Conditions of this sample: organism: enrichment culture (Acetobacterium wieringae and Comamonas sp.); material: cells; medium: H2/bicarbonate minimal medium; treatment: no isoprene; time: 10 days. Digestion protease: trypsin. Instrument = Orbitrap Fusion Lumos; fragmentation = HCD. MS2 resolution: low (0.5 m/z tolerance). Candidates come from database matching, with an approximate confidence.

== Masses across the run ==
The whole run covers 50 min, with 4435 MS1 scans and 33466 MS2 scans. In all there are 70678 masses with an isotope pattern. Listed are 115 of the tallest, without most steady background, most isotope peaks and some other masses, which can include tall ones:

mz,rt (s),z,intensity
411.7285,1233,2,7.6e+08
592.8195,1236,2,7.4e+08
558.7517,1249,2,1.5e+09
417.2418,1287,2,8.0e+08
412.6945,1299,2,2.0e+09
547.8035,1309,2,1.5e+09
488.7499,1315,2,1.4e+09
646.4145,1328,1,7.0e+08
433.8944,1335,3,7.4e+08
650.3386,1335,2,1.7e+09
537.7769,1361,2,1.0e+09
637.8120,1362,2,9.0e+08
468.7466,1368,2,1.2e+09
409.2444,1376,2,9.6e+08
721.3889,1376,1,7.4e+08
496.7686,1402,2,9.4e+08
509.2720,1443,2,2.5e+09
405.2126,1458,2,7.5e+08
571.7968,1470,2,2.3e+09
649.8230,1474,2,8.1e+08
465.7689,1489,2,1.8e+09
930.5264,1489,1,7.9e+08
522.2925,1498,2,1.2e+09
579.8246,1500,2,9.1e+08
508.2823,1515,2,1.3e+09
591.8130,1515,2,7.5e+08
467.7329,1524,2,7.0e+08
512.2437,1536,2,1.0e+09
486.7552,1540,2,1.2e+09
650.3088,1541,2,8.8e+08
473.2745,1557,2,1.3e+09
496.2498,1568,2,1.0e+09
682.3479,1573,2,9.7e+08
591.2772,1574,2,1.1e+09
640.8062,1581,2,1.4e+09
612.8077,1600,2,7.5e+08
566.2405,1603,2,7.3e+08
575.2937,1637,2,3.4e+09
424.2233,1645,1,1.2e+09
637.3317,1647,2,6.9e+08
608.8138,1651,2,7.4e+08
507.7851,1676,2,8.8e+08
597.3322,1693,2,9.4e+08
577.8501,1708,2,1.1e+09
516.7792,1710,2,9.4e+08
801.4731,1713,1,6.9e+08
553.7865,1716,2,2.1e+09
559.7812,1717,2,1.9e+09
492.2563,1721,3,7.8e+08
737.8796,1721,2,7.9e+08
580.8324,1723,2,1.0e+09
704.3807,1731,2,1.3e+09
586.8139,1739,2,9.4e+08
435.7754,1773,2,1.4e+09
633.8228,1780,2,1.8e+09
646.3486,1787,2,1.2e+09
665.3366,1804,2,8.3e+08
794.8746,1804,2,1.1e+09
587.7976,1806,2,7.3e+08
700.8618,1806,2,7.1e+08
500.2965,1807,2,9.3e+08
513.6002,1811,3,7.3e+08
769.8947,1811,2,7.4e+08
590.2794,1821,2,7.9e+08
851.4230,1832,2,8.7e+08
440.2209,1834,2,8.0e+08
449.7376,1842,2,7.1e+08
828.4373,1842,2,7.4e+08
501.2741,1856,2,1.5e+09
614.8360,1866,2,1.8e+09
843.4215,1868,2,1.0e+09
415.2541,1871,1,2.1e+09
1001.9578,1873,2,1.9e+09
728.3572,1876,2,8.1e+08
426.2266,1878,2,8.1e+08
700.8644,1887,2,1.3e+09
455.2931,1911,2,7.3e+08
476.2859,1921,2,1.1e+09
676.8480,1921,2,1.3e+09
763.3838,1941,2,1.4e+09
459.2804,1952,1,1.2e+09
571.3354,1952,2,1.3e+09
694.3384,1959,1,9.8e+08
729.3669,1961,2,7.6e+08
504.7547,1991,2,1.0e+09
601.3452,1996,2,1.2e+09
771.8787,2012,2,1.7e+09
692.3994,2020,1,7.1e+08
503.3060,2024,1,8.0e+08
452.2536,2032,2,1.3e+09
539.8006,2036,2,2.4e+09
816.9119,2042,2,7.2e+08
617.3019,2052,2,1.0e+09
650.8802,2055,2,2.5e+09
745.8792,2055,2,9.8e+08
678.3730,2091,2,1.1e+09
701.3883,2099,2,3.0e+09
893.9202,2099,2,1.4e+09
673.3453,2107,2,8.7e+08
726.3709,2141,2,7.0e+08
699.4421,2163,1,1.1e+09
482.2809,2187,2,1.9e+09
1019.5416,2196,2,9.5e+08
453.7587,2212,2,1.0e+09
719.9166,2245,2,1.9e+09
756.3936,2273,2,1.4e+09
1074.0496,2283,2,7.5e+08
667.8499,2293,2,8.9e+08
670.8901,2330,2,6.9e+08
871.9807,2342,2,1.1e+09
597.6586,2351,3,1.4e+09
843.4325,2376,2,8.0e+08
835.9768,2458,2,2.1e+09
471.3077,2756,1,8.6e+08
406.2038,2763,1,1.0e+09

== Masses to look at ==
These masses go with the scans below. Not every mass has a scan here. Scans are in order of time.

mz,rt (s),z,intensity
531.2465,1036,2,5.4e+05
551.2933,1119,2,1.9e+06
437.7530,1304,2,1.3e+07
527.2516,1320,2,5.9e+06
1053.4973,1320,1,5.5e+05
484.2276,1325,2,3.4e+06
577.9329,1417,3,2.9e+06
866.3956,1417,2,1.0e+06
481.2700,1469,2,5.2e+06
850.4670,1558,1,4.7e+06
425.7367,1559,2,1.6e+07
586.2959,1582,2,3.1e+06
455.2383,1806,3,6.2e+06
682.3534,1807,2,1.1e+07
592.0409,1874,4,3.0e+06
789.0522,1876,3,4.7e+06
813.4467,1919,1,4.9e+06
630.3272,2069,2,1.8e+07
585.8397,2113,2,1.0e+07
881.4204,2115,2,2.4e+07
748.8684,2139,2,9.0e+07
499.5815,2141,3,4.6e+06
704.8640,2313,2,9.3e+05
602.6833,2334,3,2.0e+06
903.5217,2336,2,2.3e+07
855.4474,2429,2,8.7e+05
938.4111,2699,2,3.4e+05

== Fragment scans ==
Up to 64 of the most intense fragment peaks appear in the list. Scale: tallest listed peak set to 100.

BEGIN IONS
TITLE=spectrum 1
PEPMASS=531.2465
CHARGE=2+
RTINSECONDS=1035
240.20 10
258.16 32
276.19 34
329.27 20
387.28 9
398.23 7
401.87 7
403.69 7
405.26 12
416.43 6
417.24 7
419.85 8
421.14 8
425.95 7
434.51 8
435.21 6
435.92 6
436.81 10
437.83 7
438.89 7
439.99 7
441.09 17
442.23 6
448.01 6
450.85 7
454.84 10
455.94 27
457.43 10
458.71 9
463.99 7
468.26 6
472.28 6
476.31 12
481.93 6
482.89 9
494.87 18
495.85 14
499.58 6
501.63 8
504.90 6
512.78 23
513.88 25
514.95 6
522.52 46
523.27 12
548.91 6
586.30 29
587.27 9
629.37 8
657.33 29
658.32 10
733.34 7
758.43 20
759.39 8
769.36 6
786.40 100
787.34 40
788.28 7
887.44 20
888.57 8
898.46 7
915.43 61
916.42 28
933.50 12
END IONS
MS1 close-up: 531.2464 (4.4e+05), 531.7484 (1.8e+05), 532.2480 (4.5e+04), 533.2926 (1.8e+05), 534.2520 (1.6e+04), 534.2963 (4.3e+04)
Call: RGDQEAEEK
ID confidence: 99%
Not ruled out: -
Ions assigned:
258.16 y2-H2O
276.19 y2
329.27 b3
387.28 y3-H2O
405.26 y3
476.31 y4
522.52 parent-H2O++
586.30 b5
629.37 a6
657.33 b6
658.32 b6 isotope
733.34 y6
758.43 a7
769.36 b7-NH3
786.40 b7
787.34 b7 isotope
887.44 y8-H2O or a8
898.46 b8-NH3
915.43 b8
916.42 b8 isotope

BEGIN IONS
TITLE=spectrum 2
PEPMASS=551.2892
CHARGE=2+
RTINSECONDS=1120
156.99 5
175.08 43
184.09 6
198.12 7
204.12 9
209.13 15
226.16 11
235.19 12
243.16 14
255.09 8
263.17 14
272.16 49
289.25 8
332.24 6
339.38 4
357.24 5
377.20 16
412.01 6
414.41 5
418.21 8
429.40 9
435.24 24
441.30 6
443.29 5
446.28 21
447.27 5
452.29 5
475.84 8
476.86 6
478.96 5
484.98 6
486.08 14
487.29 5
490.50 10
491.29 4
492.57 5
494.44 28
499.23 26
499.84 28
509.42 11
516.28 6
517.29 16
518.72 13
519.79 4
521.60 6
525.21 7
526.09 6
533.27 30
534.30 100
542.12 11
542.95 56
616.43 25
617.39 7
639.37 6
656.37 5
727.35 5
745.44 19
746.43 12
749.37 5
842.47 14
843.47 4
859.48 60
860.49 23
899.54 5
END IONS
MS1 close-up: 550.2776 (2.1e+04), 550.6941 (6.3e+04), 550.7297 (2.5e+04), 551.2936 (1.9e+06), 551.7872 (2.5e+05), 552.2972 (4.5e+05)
Call: NKNEGINQGK
ID confidence: 90%
Not ruled out: -
Ions assigned:
204.12 y2
226.16 b2-NH3
243.16 b2
272.16 b5++
332.24 y3
357.24 b3
446.28 y4
447.27 y4 isotope
494.44 y9++
525.21 b5-H2O
542.12 parent-H2O++
616.43 y6
617.39 y6 isotope
639.37 b6-NH3
656.37 b6
727.35 y7-H2O
745.44 y7
842.47 y8-NH3
843.47 y8-NH3 isotope
859.48 y8
860.49 y8 isotope

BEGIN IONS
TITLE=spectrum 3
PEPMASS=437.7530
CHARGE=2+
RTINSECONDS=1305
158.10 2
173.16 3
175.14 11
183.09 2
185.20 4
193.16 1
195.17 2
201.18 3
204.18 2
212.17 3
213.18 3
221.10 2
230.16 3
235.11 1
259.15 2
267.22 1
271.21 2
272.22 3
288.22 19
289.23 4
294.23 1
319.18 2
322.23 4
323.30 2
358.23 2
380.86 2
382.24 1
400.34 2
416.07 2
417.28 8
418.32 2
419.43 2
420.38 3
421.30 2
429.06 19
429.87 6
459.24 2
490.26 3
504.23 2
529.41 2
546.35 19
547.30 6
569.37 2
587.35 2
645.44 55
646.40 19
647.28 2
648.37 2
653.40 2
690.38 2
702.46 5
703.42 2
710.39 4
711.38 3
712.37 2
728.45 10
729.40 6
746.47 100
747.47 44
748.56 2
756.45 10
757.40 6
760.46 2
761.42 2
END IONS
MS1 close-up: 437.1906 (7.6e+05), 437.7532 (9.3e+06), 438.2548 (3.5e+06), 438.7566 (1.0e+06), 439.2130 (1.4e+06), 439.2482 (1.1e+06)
Call: KTVEEIR
ID confidence: 99%
Not ruled out: -
Ions assigned:
158.10 y1-NH3
175.14 y1
212.17 b2-H2O
230.16 b2
271.21 y2-NH3
288.22 y2
417.28 y3
418.32 y3 isotope
429.06 parent-H2O++
546.35 y4
547.30 y4 isotope
645.44 y5
646.40 y5 isotope
728.45 y6-H2O
746.47 y6
747.47 y6 isotope

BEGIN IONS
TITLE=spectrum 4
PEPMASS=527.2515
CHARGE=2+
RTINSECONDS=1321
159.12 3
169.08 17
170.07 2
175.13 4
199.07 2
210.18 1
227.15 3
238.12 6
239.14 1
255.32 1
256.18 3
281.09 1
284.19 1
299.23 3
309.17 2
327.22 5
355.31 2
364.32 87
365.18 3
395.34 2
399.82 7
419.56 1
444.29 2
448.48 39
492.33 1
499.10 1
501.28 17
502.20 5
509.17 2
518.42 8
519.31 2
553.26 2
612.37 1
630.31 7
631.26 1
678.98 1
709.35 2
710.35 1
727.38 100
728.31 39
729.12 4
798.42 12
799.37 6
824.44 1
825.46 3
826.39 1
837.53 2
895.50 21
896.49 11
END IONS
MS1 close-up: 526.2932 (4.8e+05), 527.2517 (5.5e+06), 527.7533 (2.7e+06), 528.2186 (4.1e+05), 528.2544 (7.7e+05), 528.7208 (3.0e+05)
Call: GTPAPEGPGDR
ID confidence: 99%
Not ruled out: -
Ions assigned:
159.12 b2
175.13 y1
238.12 b3-H2O
256.18 b3
299.23 a4
309.17 b4-H2O
327.22 b4
364.32 y7++
399.82 y8++
444.29 y4
448.48 y9++
501.28 y5
502.20 y5 isotope
518.42 parent-H2O++
553.26 b6
630.31 y6
631.26 y6 isotope
727.38 y7
728.31 y7 isotope
798.42 y8
799.37 y8 isotope
895.50 y9
896.49 y9 isotope

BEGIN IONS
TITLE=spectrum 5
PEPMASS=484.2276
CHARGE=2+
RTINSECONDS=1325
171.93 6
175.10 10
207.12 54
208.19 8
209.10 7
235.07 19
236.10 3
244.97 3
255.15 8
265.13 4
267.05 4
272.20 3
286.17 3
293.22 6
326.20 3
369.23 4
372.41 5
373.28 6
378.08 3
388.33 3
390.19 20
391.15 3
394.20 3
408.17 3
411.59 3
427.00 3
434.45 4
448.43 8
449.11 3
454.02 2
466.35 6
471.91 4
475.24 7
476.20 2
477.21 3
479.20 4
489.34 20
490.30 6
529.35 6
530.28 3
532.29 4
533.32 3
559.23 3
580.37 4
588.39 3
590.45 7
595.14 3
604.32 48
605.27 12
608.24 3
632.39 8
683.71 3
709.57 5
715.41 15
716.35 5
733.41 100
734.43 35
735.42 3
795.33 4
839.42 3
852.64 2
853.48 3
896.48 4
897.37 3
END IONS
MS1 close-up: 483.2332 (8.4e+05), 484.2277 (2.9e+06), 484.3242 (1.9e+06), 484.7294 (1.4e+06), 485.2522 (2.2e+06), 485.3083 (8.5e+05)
Call: AYEDVSQR
ID confidence: 99%
Not ruled out: -
Ions assigned:
175.10 y1
207.12 a2
235.07 b2
286.17 y2-NH3
390.19 y3
391.15 y3 isotope
479.20 b4
489.34 y4
490.30 y4 isotope
604.32 y5
605.27 y5 isotope
715.41 y6-H2O
733.41 y6
734.43 y6 isotope
896.48 y7

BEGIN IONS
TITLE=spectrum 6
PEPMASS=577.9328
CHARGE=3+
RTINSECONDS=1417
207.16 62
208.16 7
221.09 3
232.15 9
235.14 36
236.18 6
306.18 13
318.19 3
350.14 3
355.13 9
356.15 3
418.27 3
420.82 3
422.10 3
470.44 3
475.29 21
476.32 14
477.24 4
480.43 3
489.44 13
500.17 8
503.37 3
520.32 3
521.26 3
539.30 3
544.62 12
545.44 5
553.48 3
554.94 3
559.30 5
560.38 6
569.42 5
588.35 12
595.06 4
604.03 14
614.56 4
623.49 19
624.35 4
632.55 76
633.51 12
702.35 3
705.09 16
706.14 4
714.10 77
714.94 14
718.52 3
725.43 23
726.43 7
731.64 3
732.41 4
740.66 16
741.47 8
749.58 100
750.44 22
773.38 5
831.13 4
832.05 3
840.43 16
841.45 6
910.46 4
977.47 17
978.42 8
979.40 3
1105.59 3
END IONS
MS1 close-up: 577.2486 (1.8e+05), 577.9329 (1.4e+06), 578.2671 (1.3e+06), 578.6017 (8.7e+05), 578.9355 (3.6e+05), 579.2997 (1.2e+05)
Call: AYAYGTQHDHLGGEGR
ID confidence: 99%
Not ruled out: -
Ions assigned:
207.16 a2
232.15 y2
235.14 b2
306.18 b3
418.27 y4
420.82 y8++
475.29 y5
489.44 y9++
500.17 y14+++
553.48 y10++
588.35 y6
604.03 y11++
623.49 y12-H2O++
632.55 y12++
705.09 y13-H2O++
714.10 y13++
725.43 y7
726.43 y7 isotope
749.58 y14++
831.13 y15++
840.43 y8
841.45 y8 isotope
977.47 y9
978.42 y9 isotope
1105.59 y10

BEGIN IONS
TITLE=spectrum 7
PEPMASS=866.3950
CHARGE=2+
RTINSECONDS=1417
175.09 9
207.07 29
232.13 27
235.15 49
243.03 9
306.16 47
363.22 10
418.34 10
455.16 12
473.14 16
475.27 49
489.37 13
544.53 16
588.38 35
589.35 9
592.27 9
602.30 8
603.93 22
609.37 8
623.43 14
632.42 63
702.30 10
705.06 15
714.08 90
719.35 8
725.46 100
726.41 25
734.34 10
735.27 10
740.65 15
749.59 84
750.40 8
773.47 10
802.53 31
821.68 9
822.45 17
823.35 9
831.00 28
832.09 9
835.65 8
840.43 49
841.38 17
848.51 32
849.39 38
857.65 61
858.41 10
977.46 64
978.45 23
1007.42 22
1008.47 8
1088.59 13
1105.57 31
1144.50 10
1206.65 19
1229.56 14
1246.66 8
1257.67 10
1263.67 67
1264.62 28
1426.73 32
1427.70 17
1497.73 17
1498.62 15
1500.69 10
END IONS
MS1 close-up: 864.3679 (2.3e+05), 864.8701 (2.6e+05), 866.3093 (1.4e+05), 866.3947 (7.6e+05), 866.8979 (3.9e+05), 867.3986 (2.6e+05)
The same neutral mass as scan 6, at another charge and at about the same time. The peaks in common include that scan's y9, y9++, y10, y11++, y12++, y13++, y14++ and y15++.
Call: AYAYGTQHDHLGGEGR
ID confidence: 99%
Not ruled out: -
Ions assigned:
175.09 y1
207.07 a2
232.13 y2
235.15 b2
306.16 b3
418.34 y4
475.27 y5
489.37 y9++
588.38 y6
589.35 y6 isotope
603.93 y11++
609.37 b6-H2O
623.43 y12-H2O++
632.42 y12++
714.08 y13++
725.46 y7
726.41 y7 isotope
749.59 y14++
822.45 y8-H2O
823.35 y8-H2O isotope
831.00 y15++
840.43 y8
841.38 y8 isotope
857.65 parent-H2O++
977.46 y9
978.45 y9 isotope
1007.42 b9
1008.47 b9 isotope
1088.59 y10-NH3
1105.57 y10
1144.50 b10
1206.65 y11
1229.56 a11
1246.66 y12-NH3
1257.67 b11
1263.67 y12
1264.62 y12 isotope
1426.73 y13
1427.70 y13 isotope
1497.73 y14
1498.62 y14 isotope
1500.69 b14

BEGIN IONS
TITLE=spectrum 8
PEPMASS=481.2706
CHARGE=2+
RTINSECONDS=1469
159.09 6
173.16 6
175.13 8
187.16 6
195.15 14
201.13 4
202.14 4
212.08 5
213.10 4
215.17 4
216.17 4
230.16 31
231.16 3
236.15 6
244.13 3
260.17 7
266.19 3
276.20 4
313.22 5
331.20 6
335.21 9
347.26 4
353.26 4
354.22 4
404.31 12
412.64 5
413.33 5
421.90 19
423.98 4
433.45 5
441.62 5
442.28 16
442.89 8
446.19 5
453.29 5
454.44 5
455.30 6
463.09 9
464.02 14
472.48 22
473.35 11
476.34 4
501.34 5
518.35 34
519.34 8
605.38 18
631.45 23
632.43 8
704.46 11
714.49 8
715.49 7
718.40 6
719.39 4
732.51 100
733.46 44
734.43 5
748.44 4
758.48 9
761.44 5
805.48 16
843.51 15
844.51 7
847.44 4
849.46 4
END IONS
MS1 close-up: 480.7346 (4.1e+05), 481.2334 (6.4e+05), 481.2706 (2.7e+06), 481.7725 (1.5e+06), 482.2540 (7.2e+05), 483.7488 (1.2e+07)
Call: TQTINGSLK
ID confidence: 95%
Not ruled out: -
Ions assigned:
202.14 a2
212.08 b2-H2O
230.16 b2
260.17 y2
313.22 b3-H2O
331.20 b3
347.26 y3
404.31 y4
421.90 y8-H2O++
472.48 parent-H2O++
501.34 y5-NH3
518.35 y5
519.34 y5 isotope
631.45 y6
632.43 y6 isotope
714.49 y7-H2O
732.51 y7
733.46 y7 isotope
843.51 y8-NH3
844.51 y8-NH3 isotope

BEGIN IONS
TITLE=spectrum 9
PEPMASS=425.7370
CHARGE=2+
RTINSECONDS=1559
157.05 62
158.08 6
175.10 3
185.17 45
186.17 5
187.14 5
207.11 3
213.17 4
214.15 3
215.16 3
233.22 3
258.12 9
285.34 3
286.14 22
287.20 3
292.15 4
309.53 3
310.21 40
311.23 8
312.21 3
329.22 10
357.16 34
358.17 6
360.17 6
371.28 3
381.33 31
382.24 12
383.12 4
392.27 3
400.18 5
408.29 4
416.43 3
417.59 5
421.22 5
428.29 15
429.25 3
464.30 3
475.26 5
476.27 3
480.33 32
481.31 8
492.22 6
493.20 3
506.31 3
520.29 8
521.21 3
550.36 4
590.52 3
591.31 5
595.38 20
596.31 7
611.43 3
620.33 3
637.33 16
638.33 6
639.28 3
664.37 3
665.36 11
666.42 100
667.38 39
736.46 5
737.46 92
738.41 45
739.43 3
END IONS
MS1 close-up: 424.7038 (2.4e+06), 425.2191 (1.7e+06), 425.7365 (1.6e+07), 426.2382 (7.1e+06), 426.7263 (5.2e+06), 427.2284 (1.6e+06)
Call: LAADVAYK
ID confidence: 99%
Not ruled out: -
Ions assigned:
157.05 a2
185.17 b2
310.21 y2
371.28 b4
381.33 y3
480.33 y4
481.31 y4 isotope
595.38 y5
596.31 y5 isotope
666.42 y6
667.38 y6 isotope
737.46 y7
738.41 y7 isotope

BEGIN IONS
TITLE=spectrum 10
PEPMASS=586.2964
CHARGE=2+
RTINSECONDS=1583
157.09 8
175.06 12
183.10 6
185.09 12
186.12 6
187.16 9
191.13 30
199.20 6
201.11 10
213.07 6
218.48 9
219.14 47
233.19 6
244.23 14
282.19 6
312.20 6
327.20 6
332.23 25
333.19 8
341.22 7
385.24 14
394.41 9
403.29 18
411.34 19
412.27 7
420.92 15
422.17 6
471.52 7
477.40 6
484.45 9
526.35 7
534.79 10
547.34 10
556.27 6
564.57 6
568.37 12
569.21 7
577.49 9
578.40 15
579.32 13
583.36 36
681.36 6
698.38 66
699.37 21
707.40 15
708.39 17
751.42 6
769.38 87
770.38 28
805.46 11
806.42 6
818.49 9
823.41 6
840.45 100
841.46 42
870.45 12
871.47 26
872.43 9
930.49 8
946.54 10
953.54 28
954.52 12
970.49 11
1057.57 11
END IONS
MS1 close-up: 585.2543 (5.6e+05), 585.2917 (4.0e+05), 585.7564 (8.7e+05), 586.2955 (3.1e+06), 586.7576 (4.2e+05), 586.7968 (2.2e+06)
Call: AFIAAN(deam)GDVHR
ID confidence: 99%
Not ruled out: -
Ions assigned:
157.09 y1-H2O
175.06 y1
191.13 a2
201.11 b2-H2O
219.14 b2
312.20 y2
332.23 b3
385.24 b4-H2O
403.29 b4
411.34 y3
412.27 y3 isotope
420.92 y8++
477.40 y9++
526.35 y4
577.49 parent-H2O++
583.36 y5
681.36 y6-NH3
698.38 y6
699.37 y6 isotope
751.42 y7-H2O
769.38 y7
770.38 y7 isotope
823.41 y8-NH3
840.45 y8
841.46 y8 isotope
953.54 y9
954.52 y9 isotope

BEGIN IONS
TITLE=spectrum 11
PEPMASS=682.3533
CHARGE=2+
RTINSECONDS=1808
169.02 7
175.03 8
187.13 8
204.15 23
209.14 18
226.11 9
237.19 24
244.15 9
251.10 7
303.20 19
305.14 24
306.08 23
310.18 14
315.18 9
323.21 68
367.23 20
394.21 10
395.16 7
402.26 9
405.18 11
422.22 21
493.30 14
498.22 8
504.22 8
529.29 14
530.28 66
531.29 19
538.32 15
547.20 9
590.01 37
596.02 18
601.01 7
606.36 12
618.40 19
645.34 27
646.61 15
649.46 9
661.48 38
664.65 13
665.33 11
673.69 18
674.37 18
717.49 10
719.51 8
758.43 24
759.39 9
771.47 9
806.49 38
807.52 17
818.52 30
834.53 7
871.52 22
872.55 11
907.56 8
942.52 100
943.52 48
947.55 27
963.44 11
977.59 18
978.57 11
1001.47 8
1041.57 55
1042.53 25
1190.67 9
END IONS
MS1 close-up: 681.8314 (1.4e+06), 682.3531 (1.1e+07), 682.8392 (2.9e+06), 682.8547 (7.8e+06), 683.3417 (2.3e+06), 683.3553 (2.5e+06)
Call: ANHVALIDYGYK
ID confidence: 99%
Not ruled out: -
Ions assigned:
169.02 b2-NH3
305.14 b3-H2O
310.18 y2
323.21 b3
367.23 y3
394.21 a4
405.18 b4-NH3
422.22 b4
493.30 b5
530.28 y4
531.29 y4 isotope
590.01 y10++
606.36 b6
645.34 y5
719.51 b7
758.43 y6
759.39 y6 isotope
806.49 a8
834.53 b8
871.52 y7
872.55 y7 isotope
942.52 y8
943.52 y8 isotope
1041.57 y9
1042.53 y9 isotope

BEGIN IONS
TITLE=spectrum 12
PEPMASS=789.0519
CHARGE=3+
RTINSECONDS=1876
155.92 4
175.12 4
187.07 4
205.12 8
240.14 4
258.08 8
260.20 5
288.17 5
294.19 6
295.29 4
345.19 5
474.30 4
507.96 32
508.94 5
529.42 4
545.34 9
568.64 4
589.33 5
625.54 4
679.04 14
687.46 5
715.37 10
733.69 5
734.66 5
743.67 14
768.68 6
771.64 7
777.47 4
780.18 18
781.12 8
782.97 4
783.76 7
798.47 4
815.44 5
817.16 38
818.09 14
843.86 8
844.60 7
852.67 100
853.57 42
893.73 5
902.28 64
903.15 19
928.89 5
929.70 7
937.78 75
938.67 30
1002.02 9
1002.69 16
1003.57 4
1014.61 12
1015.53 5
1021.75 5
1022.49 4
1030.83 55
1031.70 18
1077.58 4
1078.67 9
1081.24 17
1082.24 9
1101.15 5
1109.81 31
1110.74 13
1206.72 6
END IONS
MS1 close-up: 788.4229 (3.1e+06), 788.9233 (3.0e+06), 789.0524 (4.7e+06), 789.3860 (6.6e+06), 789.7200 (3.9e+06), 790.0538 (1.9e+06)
Call: FGTGEAVAFENIDKAPEERER
ID confidence: 99%
Not ruled out: -
Ions assigned:
175.12 y1
187.07 b2-H2O
205.12 b2
288.17 b3-H2O
345.19 b4-H2O
507.96 y8++
545.34 b6-H2O or y13+++
589.33 y4
679.04 y11++
715.37 b8-H2O or y19-H2O+++
743.67 y12++
798.47 y6-NH3
815.44 y6
817.16 y13++
843.86 y14-H2O++ or y14-NH3++
852.67 y14++
902.28 y15++
937.78 y16++
1002.02 y17++
1014.61 y8
1015.53 y8 isotope
1030.83 y18++
1081.24 y19++
1109.81 y20++

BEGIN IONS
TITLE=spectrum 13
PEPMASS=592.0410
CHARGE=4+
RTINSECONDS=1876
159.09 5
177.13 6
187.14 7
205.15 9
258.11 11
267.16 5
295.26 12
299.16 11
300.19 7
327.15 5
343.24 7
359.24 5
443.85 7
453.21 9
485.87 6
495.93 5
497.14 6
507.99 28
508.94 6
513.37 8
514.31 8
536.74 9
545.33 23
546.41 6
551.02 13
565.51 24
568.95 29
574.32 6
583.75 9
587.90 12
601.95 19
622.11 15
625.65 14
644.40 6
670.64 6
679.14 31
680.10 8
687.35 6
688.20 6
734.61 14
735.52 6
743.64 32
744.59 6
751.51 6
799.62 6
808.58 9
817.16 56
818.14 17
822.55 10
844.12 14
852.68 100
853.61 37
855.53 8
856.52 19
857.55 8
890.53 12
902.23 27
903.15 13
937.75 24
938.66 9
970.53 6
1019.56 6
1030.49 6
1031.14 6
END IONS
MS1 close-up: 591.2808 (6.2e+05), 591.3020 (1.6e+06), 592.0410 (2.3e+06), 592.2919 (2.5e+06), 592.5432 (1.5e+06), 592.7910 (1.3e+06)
The same neutral mass as scan 12, in a different charge state and at about the same time. Shared peaks include scan 12's y8++, y11++, y12++, y13++, y14++, y15++, y16++ and y18++.
Call: FGTGEAVAFENIDKAPEERER
ID confidence: 99%
Not ruled out: -
Ions assigned:
177.13 a2
187.14 b2-H2O
205.15 b2
295.26 y4++
443.85 y7++
453.21 y11+++
507.99 y8++
545.33 b6-H2O or y13+++
565.51 y9++
568.95 y14+++
587.90 parent-H2O++++
601.95 y15+++
622.11 y10++
625.65 y16+++
644.40 b7-H2O
679.14 y11++
743.64 y12++
817.16 y13++
852.68 y14++
902.23 y15++
937.75 y16++
1030.49 y18++

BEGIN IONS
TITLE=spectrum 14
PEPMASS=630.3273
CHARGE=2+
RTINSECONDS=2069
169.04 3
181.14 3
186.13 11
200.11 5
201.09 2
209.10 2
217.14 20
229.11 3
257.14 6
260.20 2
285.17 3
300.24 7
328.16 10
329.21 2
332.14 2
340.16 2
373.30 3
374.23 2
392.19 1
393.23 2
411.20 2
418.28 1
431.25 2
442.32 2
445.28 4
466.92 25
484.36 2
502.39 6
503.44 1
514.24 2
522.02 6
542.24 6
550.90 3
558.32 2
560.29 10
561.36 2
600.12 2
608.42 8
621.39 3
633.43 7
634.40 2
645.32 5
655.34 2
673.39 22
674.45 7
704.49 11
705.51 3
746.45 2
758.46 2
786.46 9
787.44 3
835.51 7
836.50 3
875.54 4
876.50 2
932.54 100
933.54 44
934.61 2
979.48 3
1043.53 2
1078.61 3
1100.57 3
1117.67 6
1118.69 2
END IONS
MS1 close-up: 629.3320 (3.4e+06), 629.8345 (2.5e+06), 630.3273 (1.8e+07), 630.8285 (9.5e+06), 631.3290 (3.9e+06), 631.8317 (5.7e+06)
Call: AAGQPMAMELIK
ID confidence: 99%
Not ruled out: -
Ions assigned:
200.11 b3
260.20 y2
300.24 a4
328.16 b4
373.30 y3
466.92 y8++
502.39 y4
503.44 y4 isotope
621.39 parent-H2O++
633.43 y5
634.40 y5 isotope
704.49 y6
705.51 y6 isotope
758.46 b8
835.51 y7
836.50 y7 isotope
932.54 y8
933.54 y8 isotope
1100.57 y10-NH3
1117.67 y10
1118.69 y10 isotope

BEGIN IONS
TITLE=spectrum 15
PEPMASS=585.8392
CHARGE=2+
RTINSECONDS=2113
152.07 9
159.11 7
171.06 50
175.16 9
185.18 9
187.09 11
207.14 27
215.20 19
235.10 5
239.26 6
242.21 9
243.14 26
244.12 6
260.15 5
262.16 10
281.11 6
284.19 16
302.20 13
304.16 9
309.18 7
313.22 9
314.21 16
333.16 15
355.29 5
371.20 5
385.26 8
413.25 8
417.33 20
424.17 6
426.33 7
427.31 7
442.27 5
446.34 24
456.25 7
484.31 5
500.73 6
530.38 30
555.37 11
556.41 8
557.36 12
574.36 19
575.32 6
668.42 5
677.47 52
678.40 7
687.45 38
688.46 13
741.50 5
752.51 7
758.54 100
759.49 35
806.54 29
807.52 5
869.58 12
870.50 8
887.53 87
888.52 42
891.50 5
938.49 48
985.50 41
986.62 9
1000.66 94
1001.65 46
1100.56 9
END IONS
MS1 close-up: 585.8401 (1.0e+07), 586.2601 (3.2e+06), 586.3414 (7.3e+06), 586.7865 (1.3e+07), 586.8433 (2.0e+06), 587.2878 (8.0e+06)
Call: AVLEALQLADK
ID confidence: 99%
Not ruled out: -
Ions assigned:
171.06 b2
262.16 y2
284.19 b3
333.16 y3
385.26 a4
413.25 b4
446.34 y4
456.25 a5
484.31 b5
557.36 y5-NH3
574.36 y5
575.32 y5 isotope
687.45 y6
688.46 y6 isotope
741.50 y7-NH3
758.54 y7
759.49 y7 isotope
869.58 y8-H2O
887.53 y8
888.52 y8 isotope
891.50 b9-H2O
1000.66 y9
1001.65 y9 isotope

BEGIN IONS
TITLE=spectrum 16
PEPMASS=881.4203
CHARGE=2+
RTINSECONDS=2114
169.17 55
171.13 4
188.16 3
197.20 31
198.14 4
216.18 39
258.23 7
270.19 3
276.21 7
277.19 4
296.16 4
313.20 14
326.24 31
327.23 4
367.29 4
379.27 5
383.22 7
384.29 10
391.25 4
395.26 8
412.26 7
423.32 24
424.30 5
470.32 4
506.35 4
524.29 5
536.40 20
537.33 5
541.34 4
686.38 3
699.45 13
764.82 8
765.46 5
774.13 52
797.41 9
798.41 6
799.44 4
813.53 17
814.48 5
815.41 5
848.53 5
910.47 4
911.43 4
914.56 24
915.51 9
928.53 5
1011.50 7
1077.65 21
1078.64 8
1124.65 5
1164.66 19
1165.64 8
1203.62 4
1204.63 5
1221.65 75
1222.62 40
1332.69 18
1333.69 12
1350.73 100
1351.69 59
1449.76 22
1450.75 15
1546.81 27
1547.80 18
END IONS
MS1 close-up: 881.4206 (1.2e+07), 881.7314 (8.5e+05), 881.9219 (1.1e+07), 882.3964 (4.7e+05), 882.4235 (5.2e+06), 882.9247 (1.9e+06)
Call: TNPVEGSYTNYLFEK
ID confidence: 99%
Not ruled out: -
Ions assigned:
188.16 a2
216.18 b2
258.23 y2-H2O
276.21 y2
296.16 b3-NH3
313.20 b3
384.29 a4
395.26 b4-NH3
412.26 b4
423.32 y3
424.30 y3 isotope
524.29 b5-NH3
536.40 y4
537.33 y4 isotope
541.34 b5
699.45 y5
774.13 y13++
813.53 y6
814.48 y6 isotope
848.53 b8
914.56 y7
915.51 y7 isotope
1077.65 y8
1078.64 y8 isotope
1164.66 y9
1165.64 y9 isotope
1203.62 y10-H2O
1204.63 y10-NH3
1221.65 y10
1222.62 y10 isotope
1332.69 y11-H2O
1350.73 y11
1351.69 y11 isotope
1449.76 y12
1450.75 y12 isotope
1546.81 y13
1547.80 y13 isotope

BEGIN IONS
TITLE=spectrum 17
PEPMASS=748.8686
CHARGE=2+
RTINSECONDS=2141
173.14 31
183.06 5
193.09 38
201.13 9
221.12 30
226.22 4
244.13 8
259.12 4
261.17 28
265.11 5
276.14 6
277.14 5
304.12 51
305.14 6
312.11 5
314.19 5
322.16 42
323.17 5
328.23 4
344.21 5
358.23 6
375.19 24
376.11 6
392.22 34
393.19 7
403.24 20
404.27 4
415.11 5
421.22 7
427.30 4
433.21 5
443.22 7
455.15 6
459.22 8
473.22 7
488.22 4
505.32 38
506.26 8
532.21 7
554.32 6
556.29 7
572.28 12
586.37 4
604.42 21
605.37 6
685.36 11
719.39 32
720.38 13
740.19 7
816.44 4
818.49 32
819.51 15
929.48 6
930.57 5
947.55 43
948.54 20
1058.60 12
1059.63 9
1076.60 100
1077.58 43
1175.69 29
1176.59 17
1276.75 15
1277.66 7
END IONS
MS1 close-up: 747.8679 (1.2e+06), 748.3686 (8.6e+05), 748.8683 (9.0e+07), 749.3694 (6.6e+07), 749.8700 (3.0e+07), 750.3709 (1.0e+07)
Call: GYTVEEVDVLMNK
ID confidence: 99%
Not ruled out: -
Ions assigned:
193.09 a2
221.12 b2
244.13 y2-NH3
261.17 y2
304.12 b3-H2O
322.16 b3
375.19 y3-NH3
376.11 y3-NH3 isotope
392.22 y3
403.24 b4-H2O
421.22 b4
488.22 y4-NH3
505.32 y4
506.26 y4 isotope
532.21 b5-H2O
586.37 y5-H2O
604.42 y5
605.37 y5 isotope
719.39 y6
720.38 y6 isotope
818.49 y7
819.51 y7 isotope
929.48 y8-H2O
947.55 y8
948.54 y8 isotope
1058.60 y9-H2O
1059.63 y9-H2O isotope
1076.60 y9
1077.58 y9 isotope
1175.69 y10
1176.59 y10 isotope
1276.75 y11
1277.66 y11 isotope

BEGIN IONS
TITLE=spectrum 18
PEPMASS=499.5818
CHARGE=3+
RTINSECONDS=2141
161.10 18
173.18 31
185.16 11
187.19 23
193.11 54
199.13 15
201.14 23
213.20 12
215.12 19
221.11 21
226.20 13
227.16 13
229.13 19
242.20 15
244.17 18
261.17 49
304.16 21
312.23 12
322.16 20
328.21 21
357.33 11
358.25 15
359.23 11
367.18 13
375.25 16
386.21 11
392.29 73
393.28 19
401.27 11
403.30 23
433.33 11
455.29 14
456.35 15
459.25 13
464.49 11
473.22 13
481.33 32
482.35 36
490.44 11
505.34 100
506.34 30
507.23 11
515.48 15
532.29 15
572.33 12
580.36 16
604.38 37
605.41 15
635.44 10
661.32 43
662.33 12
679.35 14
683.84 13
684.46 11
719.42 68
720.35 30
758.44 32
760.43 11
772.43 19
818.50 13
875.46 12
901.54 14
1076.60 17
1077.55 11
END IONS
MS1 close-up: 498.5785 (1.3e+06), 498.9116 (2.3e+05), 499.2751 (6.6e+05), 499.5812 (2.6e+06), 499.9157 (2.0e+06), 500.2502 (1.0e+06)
Same neutral mass as scan 17, at another charge and at about the same time. Shared peaks include scan 17's b3, y2, y3, y4, y5, y6, y7 and y9.
Call: GYTVEEVDVLMNK
ID confidence: 99%
Not ruled out: -
Ions assigned:
193.11 a2
221.11 b2
244.17 y2-NH3
261.17 y2
304.16 b3-H2O
322.16 b3
392.29 y3
393.28 y3 isotope
505.34 y4
506.34 y4 isotope
532.29 b5-H2O
604.38 y5
605.41 y5 isotope
661.32 b6-H2O
662.33 b6-H2O isotope
679.35 b6
719.42 y6
760.43 b7-H2O
818.50 y7
1076.60 y9
1077.55 y9 isotope

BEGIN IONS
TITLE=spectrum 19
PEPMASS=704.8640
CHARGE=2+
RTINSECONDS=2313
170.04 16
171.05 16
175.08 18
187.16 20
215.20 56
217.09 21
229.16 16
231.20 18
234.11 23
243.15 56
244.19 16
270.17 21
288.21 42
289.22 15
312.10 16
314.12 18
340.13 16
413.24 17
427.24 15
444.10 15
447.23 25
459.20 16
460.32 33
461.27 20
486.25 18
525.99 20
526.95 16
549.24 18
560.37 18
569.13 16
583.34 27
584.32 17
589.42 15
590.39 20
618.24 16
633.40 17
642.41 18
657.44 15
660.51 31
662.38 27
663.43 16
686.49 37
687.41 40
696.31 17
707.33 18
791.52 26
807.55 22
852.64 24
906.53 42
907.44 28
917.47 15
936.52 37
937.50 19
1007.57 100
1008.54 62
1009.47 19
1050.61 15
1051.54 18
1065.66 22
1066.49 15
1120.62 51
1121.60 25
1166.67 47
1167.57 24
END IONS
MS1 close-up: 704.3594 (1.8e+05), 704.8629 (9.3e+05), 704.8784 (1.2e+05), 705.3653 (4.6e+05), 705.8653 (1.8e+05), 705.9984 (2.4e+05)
Call: LETEEFAELLSK
ID confidence: 99%
Not ruled out: -
Ions assigned:
215.20 a2
234.11 y2
243.15 b2
460.32 y4
589.42 y5
642.41 y6-H2O
660.51 y6
807.55 y7
936.52 y8
937.50 y8 isotope
1065.66 y9
1066.49 y9 isotope
1166.67 y10
1167.57 y10 isotope

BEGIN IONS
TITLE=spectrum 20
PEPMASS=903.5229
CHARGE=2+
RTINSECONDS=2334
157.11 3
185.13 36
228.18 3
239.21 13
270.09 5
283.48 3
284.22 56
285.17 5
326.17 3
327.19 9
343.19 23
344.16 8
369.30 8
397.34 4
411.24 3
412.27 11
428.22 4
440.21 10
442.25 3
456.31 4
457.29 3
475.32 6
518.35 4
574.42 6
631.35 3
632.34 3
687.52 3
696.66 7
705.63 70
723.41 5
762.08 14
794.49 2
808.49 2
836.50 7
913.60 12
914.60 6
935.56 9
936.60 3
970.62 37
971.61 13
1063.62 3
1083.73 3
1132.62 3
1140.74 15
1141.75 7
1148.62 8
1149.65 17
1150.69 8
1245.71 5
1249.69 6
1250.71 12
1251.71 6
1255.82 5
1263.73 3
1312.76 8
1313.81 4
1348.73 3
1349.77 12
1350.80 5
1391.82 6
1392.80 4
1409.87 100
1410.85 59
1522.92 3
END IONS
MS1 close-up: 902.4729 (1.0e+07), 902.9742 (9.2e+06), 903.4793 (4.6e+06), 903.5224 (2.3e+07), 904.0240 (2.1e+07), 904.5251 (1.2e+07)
Call: IAVIPGDGIGPEIVGASIK
ID confidence: 99%
Not ruled out: -
Ions assigned:
157.11 a2
185.13 b2
284.22 b3
369.30 a4
397.34 b4
475.32 y5
574.42 y6
687.52 y7
705.63 y15++
723.41 b8
762.08 y16++
808.49 a9
836.50 b9
913.60 y9
914.60 y9 isotope
970.62 y10
971.61 y10 isotope
1083.73 y11
1140.74 y12
1141.75 y12 isotope
1255.82 y13
1312.76 y14
1391.82 y15-H2O
1409.87 y15
1410.85 y15 isotope
1522.92 y16

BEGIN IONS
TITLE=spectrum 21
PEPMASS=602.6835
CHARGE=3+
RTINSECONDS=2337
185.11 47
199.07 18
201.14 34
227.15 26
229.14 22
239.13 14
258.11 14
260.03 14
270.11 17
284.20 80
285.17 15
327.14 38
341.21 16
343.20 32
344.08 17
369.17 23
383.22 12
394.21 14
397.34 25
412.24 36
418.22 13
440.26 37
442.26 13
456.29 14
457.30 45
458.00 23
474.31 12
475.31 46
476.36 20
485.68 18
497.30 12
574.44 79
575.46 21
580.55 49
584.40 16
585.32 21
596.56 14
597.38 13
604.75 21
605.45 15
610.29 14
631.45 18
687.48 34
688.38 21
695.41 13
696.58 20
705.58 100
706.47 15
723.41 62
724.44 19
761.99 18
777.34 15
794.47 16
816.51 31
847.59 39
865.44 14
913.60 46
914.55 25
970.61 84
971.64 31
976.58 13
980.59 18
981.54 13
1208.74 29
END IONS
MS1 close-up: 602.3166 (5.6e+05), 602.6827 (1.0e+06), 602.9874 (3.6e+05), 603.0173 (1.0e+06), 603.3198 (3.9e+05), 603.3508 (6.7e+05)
Same neutral mass as scan 20, in a different charge state and at about the same time. Recurring here: that scan's b8, y5, y6, y7, y9, y10, y15++ and y16++.
Call: IAVIPGDGIGPEIVGASIK
ID confidence: 99%
Not ruled out: -
Ions assigned:
185.11 b2
284.20 b3
397.34 b4
418.22 y4
457.30 y9++
475.31 y5
485.68 y10++
574.44 y6
575.46 y6 isotope
687.48 y7
696.58 y15-H2O++
705.58 y15++
723.41 b8
724.44 b8 isotope
761.99 y16++
816.51 y8
913.60 y9
914.55 y9 isotope
970.61 y10
971.64 y10 isotope

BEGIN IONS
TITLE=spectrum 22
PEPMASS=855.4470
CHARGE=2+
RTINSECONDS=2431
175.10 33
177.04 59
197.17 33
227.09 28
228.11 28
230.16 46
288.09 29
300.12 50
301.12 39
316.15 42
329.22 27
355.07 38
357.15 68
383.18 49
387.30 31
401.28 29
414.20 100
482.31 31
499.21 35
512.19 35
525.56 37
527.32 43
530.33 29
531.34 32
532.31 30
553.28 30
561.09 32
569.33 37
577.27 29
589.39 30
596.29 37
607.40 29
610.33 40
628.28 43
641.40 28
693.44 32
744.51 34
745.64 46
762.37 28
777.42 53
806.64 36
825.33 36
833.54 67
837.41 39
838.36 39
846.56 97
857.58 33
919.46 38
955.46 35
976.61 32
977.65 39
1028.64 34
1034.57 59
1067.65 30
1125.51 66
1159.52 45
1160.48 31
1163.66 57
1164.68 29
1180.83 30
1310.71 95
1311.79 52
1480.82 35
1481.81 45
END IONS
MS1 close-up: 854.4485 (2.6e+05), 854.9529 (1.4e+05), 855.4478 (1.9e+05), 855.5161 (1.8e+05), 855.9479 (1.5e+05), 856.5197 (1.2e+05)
Call: QTAVFEDLIYQNLR
ID confidence: 99%
Not ruled out: -
Ions assigned:
175.10 y1
230.16 b2
288.09 y2
383.18 b4-NH3
530.33 y4 or b5-NH3
693.44 y5
846.56 parent-H2O++
919.46 y7
1034.57 y8
1163.66 y9
1164.68 y9 isotope
1310.71 y10
1311.79 y10 isotope
1480.82 y12

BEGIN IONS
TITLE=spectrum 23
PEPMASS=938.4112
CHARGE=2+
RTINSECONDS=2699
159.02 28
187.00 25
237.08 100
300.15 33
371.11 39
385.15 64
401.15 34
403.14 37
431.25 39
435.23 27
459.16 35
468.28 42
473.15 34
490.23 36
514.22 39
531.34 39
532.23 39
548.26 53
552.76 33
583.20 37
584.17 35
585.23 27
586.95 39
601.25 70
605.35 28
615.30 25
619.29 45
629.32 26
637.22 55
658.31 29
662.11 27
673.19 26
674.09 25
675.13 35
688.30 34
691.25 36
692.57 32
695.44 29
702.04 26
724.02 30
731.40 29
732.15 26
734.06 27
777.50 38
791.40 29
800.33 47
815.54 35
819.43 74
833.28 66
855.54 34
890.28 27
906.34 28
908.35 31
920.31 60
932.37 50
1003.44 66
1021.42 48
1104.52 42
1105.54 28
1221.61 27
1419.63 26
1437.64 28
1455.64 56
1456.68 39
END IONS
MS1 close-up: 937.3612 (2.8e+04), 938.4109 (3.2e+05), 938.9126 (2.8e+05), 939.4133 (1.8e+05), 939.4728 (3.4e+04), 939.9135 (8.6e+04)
Call: EFGDTSPVGMTFGELASM
ID confidence: 90%
Not ruled out: -
Ions assigned:
237.08 y2
619.29 b6-H2O
637.22 b6
833.28 b8
855.54 y8
890.28 b9
1003.44 b10-H2O
1021.42 b10
1221.61 y12-H2O
1437.64 b14-H2O
1455.64 b14
1456.68 b14 isotope

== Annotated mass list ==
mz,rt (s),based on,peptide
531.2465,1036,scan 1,RGDQEAEEK
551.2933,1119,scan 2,NKNEGINQGK
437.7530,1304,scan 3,KTVEEIR
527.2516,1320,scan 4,GTPAPEGPGDR
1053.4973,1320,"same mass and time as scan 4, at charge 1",GTPAPEGPGDR
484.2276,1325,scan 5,AYEDVSQR
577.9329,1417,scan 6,AYAYGTQHDHLGGEGR
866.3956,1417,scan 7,AYAYGTQHDHLGGEGR
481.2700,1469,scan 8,TQTINGSLK
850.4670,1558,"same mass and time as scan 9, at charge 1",LAADVAYK
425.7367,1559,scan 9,LAADVAYK
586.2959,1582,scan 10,AFIAAN(deam)GDVHR
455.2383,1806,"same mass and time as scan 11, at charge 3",ANHVALIDYGYK
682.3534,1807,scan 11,ANHVALIDYGYK
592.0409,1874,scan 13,FGTGEAVAFENIDKAPEERER
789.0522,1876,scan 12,FGTGEAVAFENIDKAPEERER
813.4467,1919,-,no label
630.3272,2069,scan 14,AAGQPMAMELIK
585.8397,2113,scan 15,AVLEALQLADK
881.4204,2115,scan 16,TNPVEGSYTNYLFEK
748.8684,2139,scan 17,GYTVEEVDVLMNK
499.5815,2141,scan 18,GYTVEEVDVLMNK
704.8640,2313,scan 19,LETEEFAELLSK
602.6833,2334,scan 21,IAVIPGDGIGPEIVGASIK
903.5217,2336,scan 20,IAVIPGDGIGPEIVGASIK
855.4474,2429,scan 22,QTAVFEDLIYQNLR
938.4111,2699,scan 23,EFGDTSPVGMTFGELASM